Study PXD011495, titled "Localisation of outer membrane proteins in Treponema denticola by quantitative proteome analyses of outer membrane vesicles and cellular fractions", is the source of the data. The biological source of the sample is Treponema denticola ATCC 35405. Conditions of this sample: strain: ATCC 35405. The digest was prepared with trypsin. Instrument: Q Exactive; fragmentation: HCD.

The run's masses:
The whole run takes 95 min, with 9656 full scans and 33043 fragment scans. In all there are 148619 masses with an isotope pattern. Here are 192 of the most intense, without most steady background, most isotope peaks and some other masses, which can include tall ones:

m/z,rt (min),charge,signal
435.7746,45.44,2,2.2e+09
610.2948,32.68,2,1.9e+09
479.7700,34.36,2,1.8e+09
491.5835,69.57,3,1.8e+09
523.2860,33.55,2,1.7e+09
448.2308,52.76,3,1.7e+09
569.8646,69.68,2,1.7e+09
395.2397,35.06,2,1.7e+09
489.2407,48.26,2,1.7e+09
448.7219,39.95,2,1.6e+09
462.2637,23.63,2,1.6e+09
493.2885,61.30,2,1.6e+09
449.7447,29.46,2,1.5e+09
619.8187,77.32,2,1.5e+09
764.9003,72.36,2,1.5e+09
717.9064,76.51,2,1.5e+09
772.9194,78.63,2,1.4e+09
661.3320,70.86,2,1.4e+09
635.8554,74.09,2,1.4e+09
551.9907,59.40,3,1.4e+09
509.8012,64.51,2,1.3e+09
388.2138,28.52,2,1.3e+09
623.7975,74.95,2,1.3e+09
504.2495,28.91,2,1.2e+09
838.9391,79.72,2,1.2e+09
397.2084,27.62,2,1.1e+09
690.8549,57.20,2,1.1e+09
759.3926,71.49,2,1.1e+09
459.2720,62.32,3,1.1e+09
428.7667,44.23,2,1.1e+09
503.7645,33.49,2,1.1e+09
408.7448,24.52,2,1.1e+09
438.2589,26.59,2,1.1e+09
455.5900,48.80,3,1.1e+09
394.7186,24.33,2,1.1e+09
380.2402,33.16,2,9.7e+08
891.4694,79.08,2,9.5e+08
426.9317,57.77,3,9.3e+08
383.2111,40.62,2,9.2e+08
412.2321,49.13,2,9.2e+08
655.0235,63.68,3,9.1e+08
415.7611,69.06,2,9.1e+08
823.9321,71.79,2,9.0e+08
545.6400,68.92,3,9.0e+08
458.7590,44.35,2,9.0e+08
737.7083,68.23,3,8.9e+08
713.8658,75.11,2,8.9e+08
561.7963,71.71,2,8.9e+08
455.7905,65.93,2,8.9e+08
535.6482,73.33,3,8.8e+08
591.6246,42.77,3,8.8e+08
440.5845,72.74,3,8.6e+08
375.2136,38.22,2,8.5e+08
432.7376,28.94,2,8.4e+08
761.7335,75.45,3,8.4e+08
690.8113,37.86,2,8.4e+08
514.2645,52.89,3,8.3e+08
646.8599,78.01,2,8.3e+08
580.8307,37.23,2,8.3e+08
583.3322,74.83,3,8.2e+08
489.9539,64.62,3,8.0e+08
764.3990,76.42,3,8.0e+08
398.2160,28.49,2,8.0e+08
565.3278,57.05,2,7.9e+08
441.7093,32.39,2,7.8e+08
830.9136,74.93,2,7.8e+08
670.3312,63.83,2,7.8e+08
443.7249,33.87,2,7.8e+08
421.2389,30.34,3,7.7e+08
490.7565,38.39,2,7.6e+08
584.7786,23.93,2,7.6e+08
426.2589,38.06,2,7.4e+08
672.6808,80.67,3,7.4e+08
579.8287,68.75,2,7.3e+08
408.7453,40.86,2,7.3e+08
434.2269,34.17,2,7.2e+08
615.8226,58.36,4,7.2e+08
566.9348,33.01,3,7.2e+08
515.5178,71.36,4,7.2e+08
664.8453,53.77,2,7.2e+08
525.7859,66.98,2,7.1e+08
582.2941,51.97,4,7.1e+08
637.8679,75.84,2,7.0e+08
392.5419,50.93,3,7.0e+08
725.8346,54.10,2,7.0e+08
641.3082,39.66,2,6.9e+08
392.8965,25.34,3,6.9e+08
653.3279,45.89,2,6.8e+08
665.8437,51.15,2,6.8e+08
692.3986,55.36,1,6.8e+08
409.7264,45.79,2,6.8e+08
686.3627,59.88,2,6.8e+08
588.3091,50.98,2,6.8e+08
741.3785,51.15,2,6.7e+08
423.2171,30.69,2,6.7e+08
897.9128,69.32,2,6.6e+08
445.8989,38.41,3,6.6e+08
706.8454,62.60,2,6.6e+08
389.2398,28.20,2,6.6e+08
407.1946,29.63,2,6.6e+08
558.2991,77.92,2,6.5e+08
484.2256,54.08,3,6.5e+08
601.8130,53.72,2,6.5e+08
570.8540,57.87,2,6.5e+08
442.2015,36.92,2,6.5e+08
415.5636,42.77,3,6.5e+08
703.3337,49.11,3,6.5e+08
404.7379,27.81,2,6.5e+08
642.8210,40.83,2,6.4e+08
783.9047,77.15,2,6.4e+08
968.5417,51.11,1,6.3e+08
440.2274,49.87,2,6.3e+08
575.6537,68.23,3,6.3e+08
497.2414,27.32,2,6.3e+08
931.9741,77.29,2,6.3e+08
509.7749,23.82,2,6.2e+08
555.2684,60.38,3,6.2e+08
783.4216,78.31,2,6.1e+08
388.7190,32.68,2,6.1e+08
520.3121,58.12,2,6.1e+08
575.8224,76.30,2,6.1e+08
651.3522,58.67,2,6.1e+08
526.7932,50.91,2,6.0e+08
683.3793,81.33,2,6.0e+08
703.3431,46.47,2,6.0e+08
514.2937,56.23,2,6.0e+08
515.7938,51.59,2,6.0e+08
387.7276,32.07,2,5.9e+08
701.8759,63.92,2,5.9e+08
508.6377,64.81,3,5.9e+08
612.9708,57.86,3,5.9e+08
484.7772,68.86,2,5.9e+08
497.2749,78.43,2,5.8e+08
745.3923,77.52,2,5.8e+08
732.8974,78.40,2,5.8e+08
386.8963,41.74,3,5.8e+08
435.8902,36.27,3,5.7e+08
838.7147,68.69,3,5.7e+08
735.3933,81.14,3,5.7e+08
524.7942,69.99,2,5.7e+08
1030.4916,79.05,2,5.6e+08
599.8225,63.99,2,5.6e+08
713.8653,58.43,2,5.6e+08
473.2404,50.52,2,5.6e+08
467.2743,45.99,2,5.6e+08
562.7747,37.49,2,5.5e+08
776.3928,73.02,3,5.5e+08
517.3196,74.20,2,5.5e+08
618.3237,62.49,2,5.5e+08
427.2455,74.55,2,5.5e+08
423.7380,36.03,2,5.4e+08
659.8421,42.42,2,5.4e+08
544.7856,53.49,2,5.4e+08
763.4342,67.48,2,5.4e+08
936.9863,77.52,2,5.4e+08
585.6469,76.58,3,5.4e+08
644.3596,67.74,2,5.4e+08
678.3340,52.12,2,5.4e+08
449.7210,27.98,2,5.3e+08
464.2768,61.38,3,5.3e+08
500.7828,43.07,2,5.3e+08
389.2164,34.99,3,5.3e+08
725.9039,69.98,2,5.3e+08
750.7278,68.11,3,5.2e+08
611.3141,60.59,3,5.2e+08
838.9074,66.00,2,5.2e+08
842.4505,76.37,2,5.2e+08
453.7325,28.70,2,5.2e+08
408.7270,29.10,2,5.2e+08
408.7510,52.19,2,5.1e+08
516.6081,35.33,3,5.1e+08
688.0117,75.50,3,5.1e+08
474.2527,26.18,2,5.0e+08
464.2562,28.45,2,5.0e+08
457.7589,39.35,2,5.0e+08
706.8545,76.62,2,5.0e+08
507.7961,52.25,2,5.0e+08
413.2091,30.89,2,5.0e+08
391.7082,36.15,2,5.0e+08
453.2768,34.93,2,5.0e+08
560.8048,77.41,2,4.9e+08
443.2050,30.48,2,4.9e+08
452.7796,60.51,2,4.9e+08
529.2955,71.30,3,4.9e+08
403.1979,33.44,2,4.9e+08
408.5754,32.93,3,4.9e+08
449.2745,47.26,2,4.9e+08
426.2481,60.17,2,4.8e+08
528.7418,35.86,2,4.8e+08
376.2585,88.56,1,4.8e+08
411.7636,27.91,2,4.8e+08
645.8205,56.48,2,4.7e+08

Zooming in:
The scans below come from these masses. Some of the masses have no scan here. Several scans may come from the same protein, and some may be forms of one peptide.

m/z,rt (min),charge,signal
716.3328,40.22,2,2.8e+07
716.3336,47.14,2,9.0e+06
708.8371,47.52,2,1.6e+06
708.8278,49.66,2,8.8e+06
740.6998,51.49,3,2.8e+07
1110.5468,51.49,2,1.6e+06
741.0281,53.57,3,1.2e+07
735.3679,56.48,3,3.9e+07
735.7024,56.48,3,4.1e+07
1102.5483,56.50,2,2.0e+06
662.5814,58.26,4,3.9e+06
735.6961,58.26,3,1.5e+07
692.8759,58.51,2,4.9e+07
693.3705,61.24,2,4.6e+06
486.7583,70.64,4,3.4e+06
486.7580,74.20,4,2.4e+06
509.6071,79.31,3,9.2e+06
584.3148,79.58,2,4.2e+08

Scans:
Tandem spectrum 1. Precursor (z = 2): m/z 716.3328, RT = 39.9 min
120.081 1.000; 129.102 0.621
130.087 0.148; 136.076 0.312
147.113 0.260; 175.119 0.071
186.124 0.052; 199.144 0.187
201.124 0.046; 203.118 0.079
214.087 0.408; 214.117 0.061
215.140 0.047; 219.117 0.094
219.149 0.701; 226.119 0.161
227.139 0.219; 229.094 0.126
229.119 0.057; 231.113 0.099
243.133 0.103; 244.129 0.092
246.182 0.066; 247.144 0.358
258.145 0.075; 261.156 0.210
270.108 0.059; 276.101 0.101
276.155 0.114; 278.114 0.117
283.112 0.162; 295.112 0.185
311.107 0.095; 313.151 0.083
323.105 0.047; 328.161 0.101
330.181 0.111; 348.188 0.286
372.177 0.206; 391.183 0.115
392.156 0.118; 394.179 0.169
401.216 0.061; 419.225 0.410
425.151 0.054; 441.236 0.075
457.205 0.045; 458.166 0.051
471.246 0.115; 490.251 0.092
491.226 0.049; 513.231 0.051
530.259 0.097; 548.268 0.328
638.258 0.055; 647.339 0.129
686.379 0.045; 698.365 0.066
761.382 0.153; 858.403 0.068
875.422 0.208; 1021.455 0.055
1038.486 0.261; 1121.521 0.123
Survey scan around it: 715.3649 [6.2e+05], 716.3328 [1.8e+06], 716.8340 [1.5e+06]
Likeliest peptide: VFM(+15.99)YNNVEASNK
Posterior probability: 99%
From: Lipoprotein (TDE_0186, Q73RA5)
Peak identities: 120.08 F immonium; 129.10 y1-H2O; 130.09 y1-NH3; 136.08 Y immonium; 147.11 y1; 186.12 int. NV-CO; 201.12 int. VE-CO; 214.12 int. NV; 219.15 a2; 229.09 int. NN; 229.12 int. VE; 244.13 y2-NH3; 247.14 b2; 261.16 y2; 278.11 int. YN; 283.11 int. M(+15.99)Y-CO; 295.11 int. FM(+15.99); 311.11 int. M(+15.99)Y; 328.16 int. NNV; 330.18 y3-H2O; 348.19 y3; 392.16 int. YNN; 394.18 b3; 401.22 y4-H2O; 419.23 y4; 425.15 int. M(+15.99)YN; 457.21 int. NNVE; 491.23 int. YNNV; 530.26 y5-H2O; 548.27 y5; 647.34 y6; 761.38 y7; 858.40 y8-NH3; 875.42 y8; 1021.46 y9-NH3; 1038.49 y9; 1121.52 y10-CH4SO

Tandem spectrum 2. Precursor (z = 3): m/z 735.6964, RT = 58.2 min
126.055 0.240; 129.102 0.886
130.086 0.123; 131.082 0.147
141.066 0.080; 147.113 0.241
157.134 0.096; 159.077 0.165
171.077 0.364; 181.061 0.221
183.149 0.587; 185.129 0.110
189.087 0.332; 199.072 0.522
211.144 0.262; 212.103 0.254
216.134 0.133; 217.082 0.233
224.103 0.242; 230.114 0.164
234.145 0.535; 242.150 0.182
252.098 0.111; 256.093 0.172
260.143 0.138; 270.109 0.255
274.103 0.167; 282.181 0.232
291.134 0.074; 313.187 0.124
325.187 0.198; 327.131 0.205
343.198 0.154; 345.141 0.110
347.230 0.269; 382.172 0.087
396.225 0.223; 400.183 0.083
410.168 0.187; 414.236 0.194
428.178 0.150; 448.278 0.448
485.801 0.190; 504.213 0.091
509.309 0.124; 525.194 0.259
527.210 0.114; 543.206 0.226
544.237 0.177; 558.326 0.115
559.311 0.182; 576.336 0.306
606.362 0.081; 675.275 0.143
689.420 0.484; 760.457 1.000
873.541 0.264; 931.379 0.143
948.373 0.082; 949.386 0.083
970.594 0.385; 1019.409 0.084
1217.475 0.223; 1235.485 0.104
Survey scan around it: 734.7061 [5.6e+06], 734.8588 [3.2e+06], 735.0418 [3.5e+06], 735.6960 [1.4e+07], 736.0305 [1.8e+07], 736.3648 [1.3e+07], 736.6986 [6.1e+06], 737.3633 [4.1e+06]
Likeliest peptide: ESAGTDMKEN(+0.98)GNPLALQTLSK
Posterior probability: 75%
Not ruled out: ESAGTDMKENGN(+0.98)PLALQTLSK [20%]
These differ only in where the modification sits.
From: Lipoprotein (TDE_0186, Q73RA5)
Peak identities (top candidate): 129.10 y1-H2O; 130.09 y1-NH3; 131.08 int. SA-CO; 141.07 int. SA-H2O; 147.11 y1; 157.13 int. LA-CO; 159.08 int. SA; 183.15 int. PL-CO; 185.13 int. LA; 189.09 a2; 199.07 b2-H2O; 211.14 int. PL; 212.10 int. NP; 216.13 y2-H2O; 217.08 b2; 230.11 int. QT; 234.15 y2; 242.15 int. LQ; 256.09 int. GTD-H2O; 260.14 int. MK; 270.11 b3-H2O; 274.10 int. GTD; 282.18 int. PLA; 313.19 int. ALQ; 325.19 int. NPL; 327.13 b4-H2O; 343.20 int. LQT; 345.14 b4; 347.23 y3; 396.23 int. NPLA; 414.24 int. ALQT; 428.18 b5-H2O; 448.28 y4; 485.80 y9++; 504.21 int. DMKE; 543.21 b6-H2O; 558.33 y5-H2O; 559.31 y5-NH3; 576.34 y5; 689.42 y6; 760.46 y7; 873.54 y8; 931.38 b9-H2O; 949.39 b9; 970.59 y9; 1217.48 b12-H2O; 1235.49 b12

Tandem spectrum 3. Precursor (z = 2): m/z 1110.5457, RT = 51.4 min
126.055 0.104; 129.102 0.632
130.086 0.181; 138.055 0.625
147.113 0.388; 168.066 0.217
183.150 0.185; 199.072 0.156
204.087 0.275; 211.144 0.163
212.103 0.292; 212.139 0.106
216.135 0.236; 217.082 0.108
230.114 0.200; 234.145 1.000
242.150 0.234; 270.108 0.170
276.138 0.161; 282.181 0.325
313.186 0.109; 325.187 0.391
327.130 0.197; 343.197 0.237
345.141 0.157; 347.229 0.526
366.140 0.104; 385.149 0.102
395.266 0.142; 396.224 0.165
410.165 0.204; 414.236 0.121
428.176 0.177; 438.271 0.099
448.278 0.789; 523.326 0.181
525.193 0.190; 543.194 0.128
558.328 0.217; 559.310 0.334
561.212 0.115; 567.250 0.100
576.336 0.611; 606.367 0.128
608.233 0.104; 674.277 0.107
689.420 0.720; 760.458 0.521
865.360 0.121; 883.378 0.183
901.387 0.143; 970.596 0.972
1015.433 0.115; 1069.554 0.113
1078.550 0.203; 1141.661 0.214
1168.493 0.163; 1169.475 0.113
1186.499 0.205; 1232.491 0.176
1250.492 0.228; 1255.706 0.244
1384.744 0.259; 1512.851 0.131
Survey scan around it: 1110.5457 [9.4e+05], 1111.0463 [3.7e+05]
Likeliest peptide: ESAGTDM(+15.99)KENGNPLALQTLSK
Posterior probability: 99%
From: Lipoprotein (TDE_0186, Q73RA5)
Peak identities: 129.10 y1-H2O; 130.09 y1-NH3; 147.11 y1; 183.15 int. PL-CO; 199.07 b2-H2O; 211.14 int. PL; 212.10 int. NP; 216.14 y2-H2O; 217.08 b2; 230.11 int. QT; 234.15 y2; 242.15 int. LQ; 270.11 b3-H2O; 276.14 int. M(+15.99)K; 282.18 int. PLA; 313.19 int. ALQ; 325.19 int. NPL; 327.13 b4-H2O; 343.20 int. LQT; 345.14 b4; 347.23 y3; 395.27 int. PLAL; 396.22 int. NPLA; 414.24 int. ALQT; 428.18 b5-H2O; 448.28 y4; 523.33 int. PLALQ; 558.33 y5-H2O; 559.31 y5-NH3; 561.21 b6; 576.34 y5; 674.28 b13++; 689.42 y6; 760.46 y7; 901.39 b9-CH4SO; 970.60 y9; 1015.43 b10-CH4SO; 1078.55 p-CH4SO++; 1141.66 y11; 1186.50 b12-CH4SO; 1232.49 b12-H2O; 1250.49 b12; 1255.71 y12; 1384.74 y13; 1512.85 y14

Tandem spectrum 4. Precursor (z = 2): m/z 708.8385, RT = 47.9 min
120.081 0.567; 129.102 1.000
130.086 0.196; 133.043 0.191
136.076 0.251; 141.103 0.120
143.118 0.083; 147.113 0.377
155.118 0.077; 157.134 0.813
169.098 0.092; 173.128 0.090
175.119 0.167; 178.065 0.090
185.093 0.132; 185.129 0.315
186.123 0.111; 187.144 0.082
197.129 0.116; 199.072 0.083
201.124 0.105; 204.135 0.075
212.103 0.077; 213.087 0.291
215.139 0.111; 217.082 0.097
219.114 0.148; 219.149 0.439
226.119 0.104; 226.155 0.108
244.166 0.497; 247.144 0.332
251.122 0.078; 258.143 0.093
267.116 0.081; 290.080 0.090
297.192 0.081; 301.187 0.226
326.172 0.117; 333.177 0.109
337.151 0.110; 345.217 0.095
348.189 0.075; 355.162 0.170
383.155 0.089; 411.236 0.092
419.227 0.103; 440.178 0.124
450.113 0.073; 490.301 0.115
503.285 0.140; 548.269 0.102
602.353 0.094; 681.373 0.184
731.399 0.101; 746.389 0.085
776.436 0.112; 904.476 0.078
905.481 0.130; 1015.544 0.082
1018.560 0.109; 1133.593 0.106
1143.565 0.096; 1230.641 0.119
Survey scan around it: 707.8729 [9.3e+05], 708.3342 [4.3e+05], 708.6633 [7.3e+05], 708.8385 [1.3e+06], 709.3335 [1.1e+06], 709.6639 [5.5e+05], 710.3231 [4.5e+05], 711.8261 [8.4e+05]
Likeliest peptide: VFMYNNVEASNK selected as M+1
Posterior probability: 80%
From: Lipoprotein (TDE_0186, Q73RA5), if the peptide is right
Peak identities: 120.08 F immonium; 129.10 y1-H2O; 130.09 y1-NH3; 136.08 Y immonium; 147.11 y1; 219.15 a2; 247.14 b2; 348.19 y3; 419.23 y4; 548.27 y5

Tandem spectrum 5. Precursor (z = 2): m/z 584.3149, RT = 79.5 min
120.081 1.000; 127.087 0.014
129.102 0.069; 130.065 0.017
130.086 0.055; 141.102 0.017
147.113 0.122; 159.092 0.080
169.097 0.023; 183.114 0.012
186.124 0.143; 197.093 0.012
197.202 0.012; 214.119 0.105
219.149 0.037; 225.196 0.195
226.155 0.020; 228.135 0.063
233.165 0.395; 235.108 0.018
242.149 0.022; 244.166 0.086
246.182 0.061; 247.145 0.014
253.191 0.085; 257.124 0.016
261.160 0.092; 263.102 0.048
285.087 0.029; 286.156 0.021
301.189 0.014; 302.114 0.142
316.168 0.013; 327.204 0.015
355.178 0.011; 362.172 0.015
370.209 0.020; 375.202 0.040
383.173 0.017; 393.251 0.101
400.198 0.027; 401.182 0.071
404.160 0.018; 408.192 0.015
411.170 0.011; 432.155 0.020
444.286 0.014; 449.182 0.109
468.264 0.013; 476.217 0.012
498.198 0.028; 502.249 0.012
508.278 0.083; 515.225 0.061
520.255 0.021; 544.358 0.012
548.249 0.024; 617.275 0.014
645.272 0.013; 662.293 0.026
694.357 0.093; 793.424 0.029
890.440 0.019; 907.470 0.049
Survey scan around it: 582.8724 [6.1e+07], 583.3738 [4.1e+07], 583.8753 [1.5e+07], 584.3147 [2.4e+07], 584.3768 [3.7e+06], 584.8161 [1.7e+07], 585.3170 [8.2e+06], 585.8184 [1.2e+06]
Likeliest peptide: FLNVWDFVK
Posterior probability: 99%
From: Lipoprotein (TDE_0186, Q73RA5)
Peak identities: 120.08 F immonium; 129.10 y1-H2O; 130.09 y1-NH3; 147.11 y1; 159.09 W immonium; 186.12 int. NV-CO; 214.12 int. NV; 219.15 int. FV-CO; 228.14 int. LN; 233.17 a2; 235.11 int. DF-CO; 246.18 y2; 247.15 int. FV; 261.16 b2; 263.10 int. DF; 286.16 int. VW; 302.11 int. WD; 327.20 int. LNV; 362.17 int. DFV; 375.20 b3; 393.25 y3; 400.20 int. NVW; 401.18 int. VWD; 449.18 int. WDF; 508.28 y4; 515.23 int. NVWD; 548.25 int. VWDF; 694.36 y5; 793.42 y6; 890.44 y7-NH3; 907.47 y7

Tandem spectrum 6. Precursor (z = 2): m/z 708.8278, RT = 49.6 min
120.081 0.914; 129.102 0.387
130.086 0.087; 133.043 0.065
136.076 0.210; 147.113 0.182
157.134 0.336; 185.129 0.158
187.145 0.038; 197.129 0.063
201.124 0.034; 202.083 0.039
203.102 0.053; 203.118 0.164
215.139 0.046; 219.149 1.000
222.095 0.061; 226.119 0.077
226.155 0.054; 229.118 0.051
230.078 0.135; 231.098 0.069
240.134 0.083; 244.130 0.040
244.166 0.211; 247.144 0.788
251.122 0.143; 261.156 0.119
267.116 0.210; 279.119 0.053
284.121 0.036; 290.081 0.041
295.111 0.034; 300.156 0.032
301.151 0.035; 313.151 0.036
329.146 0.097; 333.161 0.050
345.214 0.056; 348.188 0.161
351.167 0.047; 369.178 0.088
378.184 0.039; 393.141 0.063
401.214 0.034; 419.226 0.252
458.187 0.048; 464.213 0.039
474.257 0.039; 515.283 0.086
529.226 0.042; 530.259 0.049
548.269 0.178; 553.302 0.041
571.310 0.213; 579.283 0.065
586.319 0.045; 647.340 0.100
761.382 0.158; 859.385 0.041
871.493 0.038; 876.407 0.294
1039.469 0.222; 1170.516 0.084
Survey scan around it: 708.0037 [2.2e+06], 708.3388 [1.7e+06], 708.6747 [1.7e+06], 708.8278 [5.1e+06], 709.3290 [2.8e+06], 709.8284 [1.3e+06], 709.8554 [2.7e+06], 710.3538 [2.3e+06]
Against scan 1, this peptide measures about 15.01 Da lighter. The peaks in common include scan 1's b2, y1, y2, y3, y4, y5, y6 and y7.
Likeliest peptide: VFMYN(+0.98)NVEASNK
Posterior probability: 98%
From: Lipoprotein (TDE_0186, Q73RA5)
Peak identities: 120.08 F immonium; 129.10 y1-H2O; 130.09 y1-NH3; 136.08 Y immonium; 147.11 y1; 201.12 int. VE-CO; 202.08 int. SN; 219.15 a2; 229.12 int. VE; 230.08 int. N(+0.98)N; 244.13 y2-NH3; 247.14 b2; 251.12 int. FM-CO; 261.16 y2; 267.12 int. MY-CO; 279.12 int. FM; 295.11 int. MY; 300.16 int. VEA; 329.15 int. N(+0.98)NV; 348.19 y3; 378.18 b3; 393.14 int. YN(+0.98)N; 401.21 y4-H2O; 419.23 y4; 458.19 int. N(+0.98)NVE; 530.26 y5-H2O; 548.27 y5; 647.34 y6; 761.38 y7; 859.39 y8-NH3; 876.41 y8; 1039.47 y9; 1170.52 y10

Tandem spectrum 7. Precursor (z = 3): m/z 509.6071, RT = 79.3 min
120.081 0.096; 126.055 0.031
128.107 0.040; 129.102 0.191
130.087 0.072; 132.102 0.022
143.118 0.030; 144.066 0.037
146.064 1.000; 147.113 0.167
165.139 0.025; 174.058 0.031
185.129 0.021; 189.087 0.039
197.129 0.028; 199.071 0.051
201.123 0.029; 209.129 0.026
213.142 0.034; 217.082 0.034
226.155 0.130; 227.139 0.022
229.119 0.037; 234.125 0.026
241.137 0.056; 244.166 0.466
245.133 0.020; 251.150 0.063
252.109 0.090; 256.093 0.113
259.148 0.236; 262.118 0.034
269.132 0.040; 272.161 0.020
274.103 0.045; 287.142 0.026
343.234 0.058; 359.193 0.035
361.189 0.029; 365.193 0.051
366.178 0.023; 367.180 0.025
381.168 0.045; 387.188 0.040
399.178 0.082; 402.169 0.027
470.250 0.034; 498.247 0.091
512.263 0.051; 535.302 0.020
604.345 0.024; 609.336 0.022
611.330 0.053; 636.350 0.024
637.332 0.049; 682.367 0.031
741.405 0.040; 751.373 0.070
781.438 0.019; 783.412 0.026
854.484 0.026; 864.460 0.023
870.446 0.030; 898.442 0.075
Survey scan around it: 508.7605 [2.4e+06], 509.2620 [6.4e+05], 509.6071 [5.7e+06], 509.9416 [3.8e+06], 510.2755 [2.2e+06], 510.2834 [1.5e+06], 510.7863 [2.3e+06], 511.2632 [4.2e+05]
Likeliest peptide: (+26.02)-M(+15.99)IDTGILHNFVPK
Posterior probability: 90%
From: Lipoprotein (TDE_0186, Q73RA5)
Peak identities: 120.08 F immonium; 129.10 y1-H2O; 130.09 y1-NH3; 146.06 a1; 147.11 y1; 174.06 b1; 189.09 int. DT-CO; 197.13 int. VP; 199.07 int. DT-H2O; 201.12 int. ID-CO; 217.08 int. DT; 226.16 y2-H2O; 227.14 y2-NH3; 229.12 int. ID; 234.13 int. NF-CO; 244.17 y2; 251.15 int. LH; 252.11 int. HN; 256.09 int. DTG-H2O; 259.15 a2; 262.12 int. NF; 269.13 b2-H2O; 272.16 int. TGI; 274.10 int. DTG; 287.14 b2; 343.23 y3; 361.19 int. NFV; 365.19 int. LHN; 387.19 int. IDTG; 399.18 int. HNF; 402.17 b3; 498.25 int. HNFV; 512.26 int. LHNF; 604.35 y5; 741.41 y6; 854.48 y7

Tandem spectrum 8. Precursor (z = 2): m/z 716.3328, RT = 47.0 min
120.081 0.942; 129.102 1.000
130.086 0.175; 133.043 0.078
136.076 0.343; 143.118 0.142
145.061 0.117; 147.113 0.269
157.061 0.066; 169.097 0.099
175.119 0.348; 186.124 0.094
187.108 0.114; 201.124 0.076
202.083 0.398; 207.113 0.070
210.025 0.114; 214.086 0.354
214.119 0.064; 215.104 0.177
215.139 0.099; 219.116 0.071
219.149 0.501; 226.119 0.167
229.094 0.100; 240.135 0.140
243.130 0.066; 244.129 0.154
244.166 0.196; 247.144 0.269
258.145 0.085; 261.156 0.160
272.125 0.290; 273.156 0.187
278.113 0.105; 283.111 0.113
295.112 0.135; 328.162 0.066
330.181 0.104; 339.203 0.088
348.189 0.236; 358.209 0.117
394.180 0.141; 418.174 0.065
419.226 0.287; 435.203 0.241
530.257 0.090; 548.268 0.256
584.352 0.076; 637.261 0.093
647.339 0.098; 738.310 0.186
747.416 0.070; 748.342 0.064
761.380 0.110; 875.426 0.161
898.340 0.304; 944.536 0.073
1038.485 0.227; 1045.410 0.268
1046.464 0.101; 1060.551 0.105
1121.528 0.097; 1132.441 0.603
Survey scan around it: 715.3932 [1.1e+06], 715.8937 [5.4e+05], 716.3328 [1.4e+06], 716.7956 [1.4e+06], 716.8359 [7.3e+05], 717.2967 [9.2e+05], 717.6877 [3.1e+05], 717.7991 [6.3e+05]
The same precursor as scan 1, but 7 min later. Shared peaks include that scan's y2, y3, y4, y5, y6, y7, y8 and y9.
Likeliest peptide: VFM(+15.99)YNNVEASNK
Posterior probability: 99%
From: Lipoprotein (TDE_0186, Q73RA5)
Peak identities: 120.08 F immonium; 129.10 y1-H2O; 130.09 y1-NH3; 136.08 Y immonium; 147.11 y1; 219.15 a2; 244.13 y2-NH3; 247.14 b2; 261.16 y2; 328.16 int. NNV; 330.18 y3-H2O; 348.19 y3; 394.18 b3; 419.23 y4; 530.26 y5-H2O; 548.27 y5; 647.34 y6; 761.38 y7; 875.43 y8; 1038.49 y9; 1121.53 y10-CH4SO
Likely also present: SGGVSFC(+57.02)TSDMER, charge 2, m/z 716.80; its peaks: 145.06 b2; 175.12 y1; 202.08 b3; 435.20 y3; 637.26 y5; 738.31 y6; 898.34 y7; 1045.41 y8; 1132.44 y9

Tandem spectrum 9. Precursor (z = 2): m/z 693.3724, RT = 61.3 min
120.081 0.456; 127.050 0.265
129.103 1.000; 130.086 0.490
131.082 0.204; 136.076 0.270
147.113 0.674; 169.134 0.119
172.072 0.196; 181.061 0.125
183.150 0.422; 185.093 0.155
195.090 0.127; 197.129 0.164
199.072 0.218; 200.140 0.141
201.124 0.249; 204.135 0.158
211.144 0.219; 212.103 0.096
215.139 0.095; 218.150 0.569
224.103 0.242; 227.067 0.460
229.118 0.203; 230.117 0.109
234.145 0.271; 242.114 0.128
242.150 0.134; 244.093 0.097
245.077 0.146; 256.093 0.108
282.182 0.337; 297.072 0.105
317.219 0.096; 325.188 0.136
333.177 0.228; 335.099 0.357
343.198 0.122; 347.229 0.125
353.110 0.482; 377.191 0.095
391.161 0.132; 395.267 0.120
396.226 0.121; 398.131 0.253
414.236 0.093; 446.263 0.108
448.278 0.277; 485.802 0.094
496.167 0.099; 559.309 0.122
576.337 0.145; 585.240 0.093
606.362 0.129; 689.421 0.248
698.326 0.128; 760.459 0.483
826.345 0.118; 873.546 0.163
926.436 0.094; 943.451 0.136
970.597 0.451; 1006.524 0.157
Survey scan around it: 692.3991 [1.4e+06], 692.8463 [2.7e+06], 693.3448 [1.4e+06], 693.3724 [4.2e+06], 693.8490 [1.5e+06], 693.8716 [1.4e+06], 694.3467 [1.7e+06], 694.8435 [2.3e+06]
Relative to scan 3, this peptide measures about 834.35 Da lighter. Recurring here: that scan's y1, y2, y3, y4, y5, y6, y7 and y9.
Likeliest peptide: EN(+0.98)GNPLALQTLSK
Posterior probability: 90%
From: Lipoprotein (TDE_0186, Q73RA5)
Peak identities: 129.10 y1-H2O; 130.09 y1-NH3; 147.11 y1; 227.07 b2-H2O; 234.15 y2; 245.08 b2; 282.18 int. PLA; 325.19 int. NPL; 343.20 int. LQT; 347.23 y3; 395.27 int. PLAL; 396.23 int. NPLA; 398.13 b4-H2O; 414.24 int. ALQT; 448.28 y4; 485.80 y9++; 496.17 b5-NH3; 559.31 y5-NH3; 576.34 y5; 689.42 y6; 760.46 y7; 873.55 y8; 970.60 y9

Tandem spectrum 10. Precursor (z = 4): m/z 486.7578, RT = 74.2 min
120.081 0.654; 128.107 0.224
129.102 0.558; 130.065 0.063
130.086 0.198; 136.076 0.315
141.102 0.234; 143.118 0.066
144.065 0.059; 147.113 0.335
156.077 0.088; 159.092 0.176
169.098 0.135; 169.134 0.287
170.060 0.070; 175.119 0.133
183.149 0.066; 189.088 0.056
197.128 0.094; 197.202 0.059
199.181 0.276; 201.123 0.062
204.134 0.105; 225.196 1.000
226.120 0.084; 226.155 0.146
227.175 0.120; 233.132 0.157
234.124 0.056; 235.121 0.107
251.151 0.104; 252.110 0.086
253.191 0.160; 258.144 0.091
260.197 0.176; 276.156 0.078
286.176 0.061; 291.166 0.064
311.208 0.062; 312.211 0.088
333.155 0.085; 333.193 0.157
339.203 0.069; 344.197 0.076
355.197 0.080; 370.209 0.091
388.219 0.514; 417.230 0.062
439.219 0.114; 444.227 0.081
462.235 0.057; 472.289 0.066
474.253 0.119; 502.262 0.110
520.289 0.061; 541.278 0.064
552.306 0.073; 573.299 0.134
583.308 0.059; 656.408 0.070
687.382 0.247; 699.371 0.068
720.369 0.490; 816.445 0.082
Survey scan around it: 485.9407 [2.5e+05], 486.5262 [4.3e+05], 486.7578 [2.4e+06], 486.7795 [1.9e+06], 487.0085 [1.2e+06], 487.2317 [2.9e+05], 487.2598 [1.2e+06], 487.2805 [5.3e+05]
Likeliest peptide: M(+15.99)IDTGILHNFVPKEWK
Posterior probability: 90%
From: Lipoprotein (TDE_0186, Q73RA5)
Peak identities: 120.08 F immonium; 129.10 y1-H2O; 130.09 y1-NH3; 147.11 y1; 159.09 W immonium; 197.13 b2-CH4SO; 233.13 a2; 333.19 y2; 344.20 y5++; 355.20 int. PKE; 444.23 y3-H2O; 462.24 y3; 541.28 int. PKEW; 573.30 y4-NH3; 583.31 b6-CH4SO; 687.38 y5

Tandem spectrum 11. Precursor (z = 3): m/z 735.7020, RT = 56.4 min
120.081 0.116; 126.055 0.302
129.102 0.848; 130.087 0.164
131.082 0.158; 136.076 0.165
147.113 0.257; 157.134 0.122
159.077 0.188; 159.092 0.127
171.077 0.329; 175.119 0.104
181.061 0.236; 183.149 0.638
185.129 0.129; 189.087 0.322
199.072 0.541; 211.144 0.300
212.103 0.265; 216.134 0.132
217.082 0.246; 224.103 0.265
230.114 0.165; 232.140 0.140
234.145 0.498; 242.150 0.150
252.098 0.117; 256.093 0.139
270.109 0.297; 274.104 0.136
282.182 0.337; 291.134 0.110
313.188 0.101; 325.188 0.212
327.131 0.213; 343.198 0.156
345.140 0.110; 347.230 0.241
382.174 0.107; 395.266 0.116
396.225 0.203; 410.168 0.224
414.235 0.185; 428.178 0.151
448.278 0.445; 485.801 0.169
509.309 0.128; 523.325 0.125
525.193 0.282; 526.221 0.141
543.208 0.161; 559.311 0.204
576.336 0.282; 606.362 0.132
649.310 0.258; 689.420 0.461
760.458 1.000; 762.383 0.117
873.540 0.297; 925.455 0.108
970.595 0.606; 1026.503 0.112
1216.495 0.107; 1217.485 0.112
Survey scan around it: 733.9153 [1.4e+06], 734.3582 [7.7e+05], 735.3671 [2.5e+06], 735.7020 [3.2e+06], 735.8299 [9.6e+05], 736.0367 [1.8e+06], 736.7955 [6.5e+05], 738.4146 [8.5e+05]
Likeliest peptide: ESAGTDMKENGNPLALQTLSK selected as M+1
Posterior probability: 98%
From: Lipoprotein (TDE_0186, Q73RA5)
Peak identities: 129.10 y1-H2O; 130.09 y1-NH3; 131.08 int. SA-CO; 147.11 y1; 157.13 int. LA-CO; 159.08 int. SA; 183.15 int. PL-CO; 185.13 int. LA; 189.09 a2; 199.07 b2-H2O; 211.14 int. PL; 212.10 int. NP; 216.13 y2-H2O; 217.08 b2; 230.11 int. QT; 234.15 y2; 242.15 int. LQ; 256.09 int. GTD-H2O; 270.11 b3-H2O; 274.10 int. GTD; 282.18 int. PLA; 313.19 int. ALQ; 325.19 int. NPL; 327.13 b4-H2O; 343.20 int. LQT; 345.14 b4; 347.23 y3; 395.27 int. PLAL; 396.23 int. NPLA; 414.24 int. ALQT; 428.18 b5-H2O; 448.28 y4; 485.80 y9++; 523.33 int. PLALQ; 543.21 b6-H2O; 559.31 y5-NH3; 576.34 y5; 689.42 y6; 760.46 y7; 873.54 y8; 970.60 y9; 1216.50 b12-H2O; 1217.49 b12-NH3

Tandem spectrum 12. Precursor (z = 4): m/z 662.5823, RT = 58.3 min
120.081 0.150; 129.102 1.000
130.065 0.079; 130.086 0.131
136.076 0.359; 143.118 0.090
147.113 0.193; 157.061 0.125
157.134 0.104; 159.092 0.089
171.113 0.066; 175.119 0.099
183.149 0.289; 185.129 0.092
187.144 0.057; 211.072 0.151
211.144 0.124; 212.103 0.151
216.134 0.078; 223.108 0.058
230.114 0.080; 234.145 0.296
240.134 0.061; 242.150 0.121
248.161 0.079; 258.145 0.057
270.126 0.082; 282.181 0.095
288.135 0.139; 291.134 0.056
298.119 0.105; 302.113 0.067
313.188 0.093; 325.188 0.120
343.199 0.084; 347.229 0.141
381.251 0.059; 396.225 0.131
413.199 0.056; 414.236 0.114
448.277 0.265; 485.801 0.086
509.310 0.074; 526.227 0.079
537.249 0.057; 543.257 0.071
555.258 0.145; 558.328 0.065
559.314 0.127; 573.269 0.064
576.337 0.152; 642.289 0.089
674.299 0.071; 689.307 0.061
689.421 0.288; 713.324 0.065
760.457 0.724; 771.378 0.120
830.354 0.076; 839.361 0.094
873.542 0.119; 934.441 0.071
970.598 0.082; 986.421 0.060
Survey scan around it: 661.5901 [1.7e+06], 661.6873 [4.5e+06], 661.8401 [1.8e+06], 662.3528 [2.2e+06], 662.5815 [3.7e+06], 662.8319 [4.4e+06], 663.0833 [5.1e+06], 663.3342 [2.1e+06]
Relative to scan 3, this peptide measures about 427.22 Da heavier. Recurring here: that scan's y1, y2, y3, y4, y5, y6, y7 and y9.
Likeliest peptide: EWKESAGTDMKENGNPLALQTLSK
Posterior probability: 90%
From: Lipoprotein (TDE_0186, Q73RA5)
Peak identities: 129.10 y1-H2O; 130.09 y1-NH3; 147.11 y1; 157.13 int. LA-CO; 159.09 W immonium; 183.15 int. PL-CO; 185.13 int. LA; 211.14 int. PL; 212.10 int. NP; 216.13 y2-H2O; 230.11 int. QT; 234.15 y2; 240.13 int. KE-H2O; 242.15 int. LQ; 258.15 int. KE; 282.18 int. PLA; 288.14 a2; 298.12 b2-H2O; 313.19 int. ALQ; 325.19 int. NPL; 343.20 int. LQT; 347.23 y3; 396.23 int. NPLA; 414.24 int. ALQT; 448.28 y4; 485.80 y9++; 555.26 b4-H2O; 558.33 y5-H2O; 559.31 y5-NH3; 573.27 b4; 576.34 y5; 642.29 b5-H2O; 689.42 y6; 713.32 b6-H2O; 760.46 y7; 830.35 b15-H2O++; 839.36 b15++; 873.54 y8; 970.60 y9; 986.42 b9-H2O

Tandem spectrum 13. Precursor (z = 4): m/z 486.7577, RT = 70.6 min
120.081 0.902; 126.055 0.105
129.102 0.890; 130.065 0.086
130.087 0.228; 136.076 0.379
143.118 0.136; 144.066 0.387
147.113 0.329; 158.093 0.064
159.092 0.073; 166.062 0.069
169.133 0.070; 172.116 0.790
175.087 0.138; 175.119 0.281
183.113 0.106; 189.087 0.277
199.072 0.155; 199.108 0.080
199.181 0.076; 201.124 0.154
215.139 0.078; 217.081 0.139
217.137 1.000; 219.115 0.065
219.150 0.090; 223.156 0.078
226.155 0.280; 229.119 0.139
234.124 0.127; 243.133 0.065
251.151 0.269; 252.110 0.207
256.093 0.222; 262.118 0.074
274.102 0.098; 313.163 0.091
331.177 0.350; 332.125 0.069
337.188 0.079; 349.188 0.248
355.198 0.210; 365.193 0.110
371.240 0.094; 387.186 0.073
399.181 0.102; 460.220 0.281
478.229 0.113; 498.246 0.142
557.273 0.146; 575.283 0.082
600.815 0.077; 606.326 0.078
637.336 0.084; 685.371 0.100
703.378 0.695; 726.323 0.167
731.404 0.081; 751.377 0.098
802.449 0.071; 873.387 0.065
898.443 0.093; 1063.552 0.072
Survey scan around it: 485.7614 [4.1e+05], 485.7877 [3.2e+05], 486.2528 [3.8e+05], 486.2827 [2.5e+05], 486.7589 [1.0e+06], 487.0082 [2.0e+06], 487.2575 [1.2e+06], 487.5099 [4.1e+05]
Likeliest peptide: MIDTGILHNFVPKEW(+15.99)K
Posterior probability: 90%
From: Lipoprotein (TDE_0186, Q73RA5)
Peak identities: 120.08 F immonium; 129.10 y1-H2O; 130.09 y1-NH3; 147.11 y1; 159.09 W immonium; 217.14 a2; 256.09 int. DTG-H2O; 274.10 int. DTG; 331.18 y2-H2O; 337.19 int. PKE-H2O; 349.19 y2; 355.20 int. PKE; 365.19 int. LHN; 387.19 int. IDTG; 399.18 int. HNF; 460.22 y3-H2O; 478.23 y3; 498.25 b9++; 557.27 int. PKEW(+15.99); 600.82 y9++; 606.33 y4; 685.37 y5-H2O; 703.38 y5; 802.45 y6; 1063.55 y8

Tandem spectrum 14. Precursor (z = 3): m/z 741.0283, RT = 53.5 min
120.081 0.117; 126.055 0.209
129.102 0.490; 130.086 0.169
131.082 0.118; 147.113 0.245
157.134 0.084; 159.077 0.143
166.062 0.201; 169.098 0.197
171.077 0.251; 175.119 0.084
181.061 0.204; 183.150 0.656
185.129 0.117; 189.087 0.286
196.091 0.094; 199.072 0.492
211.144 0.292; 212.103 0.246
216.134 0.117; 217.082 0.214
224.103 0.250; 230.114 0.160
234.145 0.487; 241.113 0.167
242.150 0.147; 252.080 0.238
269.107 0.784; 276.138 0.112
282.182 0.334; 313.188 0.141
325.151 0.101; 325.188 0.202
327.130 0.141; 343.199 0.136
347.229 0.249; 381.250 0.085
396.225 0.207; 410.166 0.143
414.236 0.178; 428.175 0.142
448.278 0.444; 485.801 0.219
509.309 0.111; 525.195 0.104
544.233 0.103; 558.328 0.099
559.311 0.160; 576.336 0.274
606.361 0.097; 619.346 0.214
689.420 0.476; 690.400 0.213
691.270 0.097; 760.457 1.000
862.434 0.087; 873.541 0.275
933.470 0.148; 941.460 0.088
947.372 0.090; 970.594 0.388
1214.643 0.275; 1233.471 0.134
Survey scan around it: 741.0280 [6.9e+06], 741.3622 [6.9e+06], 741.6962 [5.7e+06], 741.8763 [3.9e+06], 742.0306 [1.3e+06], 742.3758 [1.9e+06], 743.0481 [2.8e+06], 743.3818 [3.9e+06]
Compared with scan 3, this peptide measures about 0.99 Da heavier. Shared peaks include that scan's y1, y2, y3, y4, y5, y6, y7 and y9.
Likeliest peptide: ESAGTDM(+15.99)KEN(+0.98)GNPLALQTLSK
Posterior probability: 75%
Not ruled out: ESAGTDM(+15.99)KENGN(+0.98)PLALQTLSK [15%]
From: Lipoprotein (TDE_0186, Q73RA5)
Peak identities (top candidate): 129.10 y1-H2O; 130.09 y1-NH3; 131.08 int. SA-CO; 147.11 y1; 157.13 int. LA-CO; 159.08 int. SA; 183.15 int. PL-CO; 185.13 int. LA; 189.09 a2; 199.07 b2-H2O; 211.14 int. PL; 212.10 int. NP; 216.13 y2-H2O; 217.08 b2; 230.11 int. QT; 234.15 y2; 242.15 int. LQ; 276.14 int. M(+15.99)K; 282.18 int. PLA; 313.19 int. ALQ; 325.19 int. NPL; 327.13 b4-H2O; 343.20 int. LQT; 347.23 y3; 396.23 int. NPLA; 410.17 b8-NH3++; 414.24 int. ALQT; 428.18 b5-H2O; 448.28 y4; 485.80 y9++; 558.33 y5-H2O; 559.31 y5-NH3; 576.34 y5; 689.42 y6; 760.46 y7; 873.54 y8; 947.37 b9-H2O; 970.59 y9; 1233.47 b12-H2O

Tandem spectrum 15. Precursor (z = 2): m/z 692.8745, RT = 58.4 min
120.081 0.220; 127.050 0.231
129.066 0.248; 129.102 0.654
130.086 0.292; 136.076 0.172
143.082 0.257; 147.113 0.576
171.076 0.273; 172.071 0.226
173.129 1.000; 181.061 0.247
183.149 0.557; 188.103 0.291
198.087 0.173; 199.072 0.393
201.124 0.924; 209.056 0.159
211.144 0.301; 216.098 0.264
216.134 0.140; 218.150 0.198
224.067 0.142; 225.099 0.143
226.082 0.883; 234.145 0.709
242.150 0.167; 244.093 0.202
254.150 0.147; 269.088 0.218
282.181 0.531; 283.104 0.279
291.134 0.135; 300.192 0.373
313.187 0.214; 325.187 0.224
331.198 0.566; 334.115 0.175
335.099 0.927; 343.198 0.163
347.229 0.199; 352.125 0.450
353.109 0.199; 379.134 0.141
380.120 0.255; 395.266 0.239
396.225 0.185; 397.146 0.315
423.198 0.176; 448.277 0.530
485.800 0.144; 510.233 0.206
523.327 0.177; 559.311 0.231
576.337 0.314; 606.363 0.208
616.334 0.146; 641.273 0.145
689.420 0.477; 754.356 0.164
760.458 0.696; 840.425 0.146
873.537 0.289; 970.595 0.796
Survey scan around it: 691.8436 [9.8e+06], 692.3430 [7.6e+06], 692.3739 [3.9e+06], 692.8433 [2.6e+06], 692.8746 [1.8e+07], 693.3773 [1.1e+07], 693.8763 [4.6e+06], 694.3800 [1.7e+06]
Against scan 9, the neutral mass is about 1.00 Da lighter. The peaks in common include scan 9's y3, y4, y5, y6, y7, y8, y9 and y9++.
Likeliest peptide: ENGNPLALQTLSK
Posterior probability: 99%
From: Lipoprotein (TDE_0186, Q73RA5)
Peak identities: 129.10 y1-H2O; 130.09 y1-NH3; 147.11 y1; 216.10 a2; 216.13 y2-H2O; 226.08 b2-H2O; 234.15 y2; 244.09 b2; 282.18 int. PLA; 283.10 b3-H2O; 313.19 int. ALQ; 325.19 int. NPL; 343.20 int. LQT; 347.23 y3; 395.27 int. PLAL; 396.23 int. NPLA; 397.15 b4-H2O; 448.28 y4; 485.80 y9++; 523.33 int. PLALQ; 559.31 y5-NH3; 576.34 y5; 689.42 y6; 760.46 y7; 873.54 y8; 970.60 y9

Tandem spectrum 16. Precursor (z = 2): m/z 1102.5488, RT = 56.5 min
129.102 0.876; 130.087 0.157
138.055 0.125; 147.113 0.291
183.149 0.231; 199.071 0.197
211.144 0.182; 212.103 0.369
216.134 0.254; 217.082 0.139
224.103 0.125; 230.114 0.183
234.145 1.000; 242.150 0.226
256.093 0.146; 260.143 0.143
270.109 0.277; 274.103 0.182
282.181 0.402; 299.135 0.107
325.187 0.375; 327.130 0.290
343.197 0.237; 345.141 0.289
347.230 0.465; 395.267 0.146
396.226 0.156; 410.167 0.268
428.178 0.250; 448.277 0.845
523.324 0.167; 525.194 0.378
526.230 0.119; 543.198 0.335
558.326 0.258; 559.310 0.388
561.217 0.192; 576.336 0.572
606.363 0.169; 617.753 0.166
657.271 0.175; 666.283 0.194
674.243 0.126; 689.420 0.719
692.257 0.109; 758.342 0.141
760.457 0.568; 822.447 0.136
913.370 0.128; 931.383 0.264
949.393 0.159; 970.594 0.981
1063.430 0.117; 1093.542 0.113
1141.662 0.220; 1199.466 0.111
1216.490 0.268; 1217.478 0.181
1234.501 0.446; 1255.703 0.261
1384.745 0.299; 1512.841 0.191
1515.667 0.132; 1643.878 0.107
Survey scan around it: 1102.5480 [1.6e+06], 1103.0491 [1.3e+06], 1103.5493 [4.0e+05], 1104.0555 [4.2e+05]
Against scan 3, this peptide measures about 15.99 Da lighter. Recurring here: that scan's y5, y6, y7, y9, y11, y12, y13 and y14. Shifted by that mass, divided by the ion's charge: that scan's b12 to 1234.50, b13++ to 666.28.
Likeliest peptide: ESAGTDMKENGNPLALQTLSK
Posterior probability: 99%
From: Lipoprotein (TDE_0186, Q73RA5)
Peak identities: 129.10 y1-H2O; 130.09 y1-NH3; 147.11 y1; 183.15 int. PL-CO; 199.07 b2-H2O; 211.14 int. PL; 212.10 int. NP; 216.13 y2-H2O; 217.08 b2; 230.11 int. QT; 234.15 y2; 242.15 int. LQ; 256.09 int. GTD-H2O; 260.14 int. MK; 270.11 b3-H2O; 274.10 int. GTD; 282.18 int. PLA; 325.19 int. NPL; 327.13 b4-H2O; 343.20 int. LQT; 345.14 b4; 347.23 y3; 395.27 int. PLAL; 396.23 int. NPLA; 428.18 b5-H2O; 448.28 y4; 523.32 int. PLALQ; 558.33 y5-H2O; 559.31 y5-NH3; 561.22 b6; 576.34 y5; 617.75 b12++; 657.27 b13-H2O++; 666.28 b13++; 674.24 b7-H2O; 689.42 y6; 692.26 b7; 758.34 b15++; 760.46 y7; 822.45 y15++; 931.38 b9-H2O; 949.39 b9; 970.59 y9; 1063.43 b10; 1093.54 p-H2O++; 1141.66 y11; 1216.49 b12-H2O; 1217.48 b12-NH3; 1234.50 b12; 1255.70 y12; 1384.75 y13; 1512.84 y14; 1515.67 b15; 1643.88 y15

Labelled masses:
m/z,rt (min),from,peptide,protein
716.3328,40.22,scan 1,VFM(+15.99)YNNVEASNK,Lipoprotein (Q73RA5)
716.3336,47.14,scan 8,VFM(+15.99)YNNVEASNK,Lipoprotein (Q73RA5)
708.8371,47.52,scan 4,VFMYNNVEASNK selected as M+1 (uncertain),"Lipoprotein (Q73RA5), if the peptide is right"
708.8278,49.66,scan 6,VFMYN(+0.98)NVEASNK,Lipoprotein (Q73RA5)
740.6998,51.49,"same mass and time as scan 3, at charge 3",ESAGTDM(+15.99)KENGNPLALQTLSK,Lipoprotein (Q73RA5)
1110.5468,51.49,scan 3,ESAGTDM(+15.99)KENGNPLALQTLSK,Lipoprotein (Q73RA5)
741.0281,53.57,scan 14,ESAGTDM(+15.99)KEN(+0.98)GNPLALQTLSK (uncertain),Lipoprotein (Q73RA5)
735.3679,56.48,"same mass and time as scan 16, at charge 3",ESAGTDMKENGNPLALQTLSK,Lipoprotein (Q73RA5)
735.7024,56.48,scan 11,ESAGTDMKENGNPLALQTLSK selected as M+1,Lipoprotein (Q73RA5)
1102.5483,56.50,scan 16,ESAGTDMKENGNPLALQTLSK,Lipoprotein (Q73RA5)
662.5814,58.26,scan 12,EWKESAGTDMKENGNPLALQTLSK,Lipoprotein (Q73RA5)
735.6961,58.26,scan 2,ESAGTDMKEN(+0.98)GNPLALQTLSK (site uncertain),Lipoprotein (Q73RA5)
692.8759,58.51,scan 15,ENGNPLALQTLSK,Lipoprotein (Q73RA5)
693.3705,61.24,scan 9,EN(+0.98)GNPLALQTLSK,Lipoprotein (Q73RA5)
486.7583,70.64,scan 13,MIDTGILHNFVPKEW(+15.99)K,Lipoprotein (Q73RA5)
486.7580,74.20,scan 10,M(+15.99)IDTGILHNFVPKEWK,Lipoprotein (Q73RA5)
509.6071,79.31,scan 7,(+26.02)-M(+15.99)IDTGILHNFVPK,Lipoprotein (Q73RA5)
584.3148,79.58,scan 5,FLNVWDFVK,Lipoprotein (Q73RA5)

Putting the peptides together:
- Scans 1, 2, 3, 5, 6, 7, 8, 9, 10, 11, 12, 13, 14, 15 and 16: 7 peptides of Lipoprotein (TDE_0186, Q73RA5). These scans cover residues 129-186 of its 441 residues. Scan 4 may belong here too.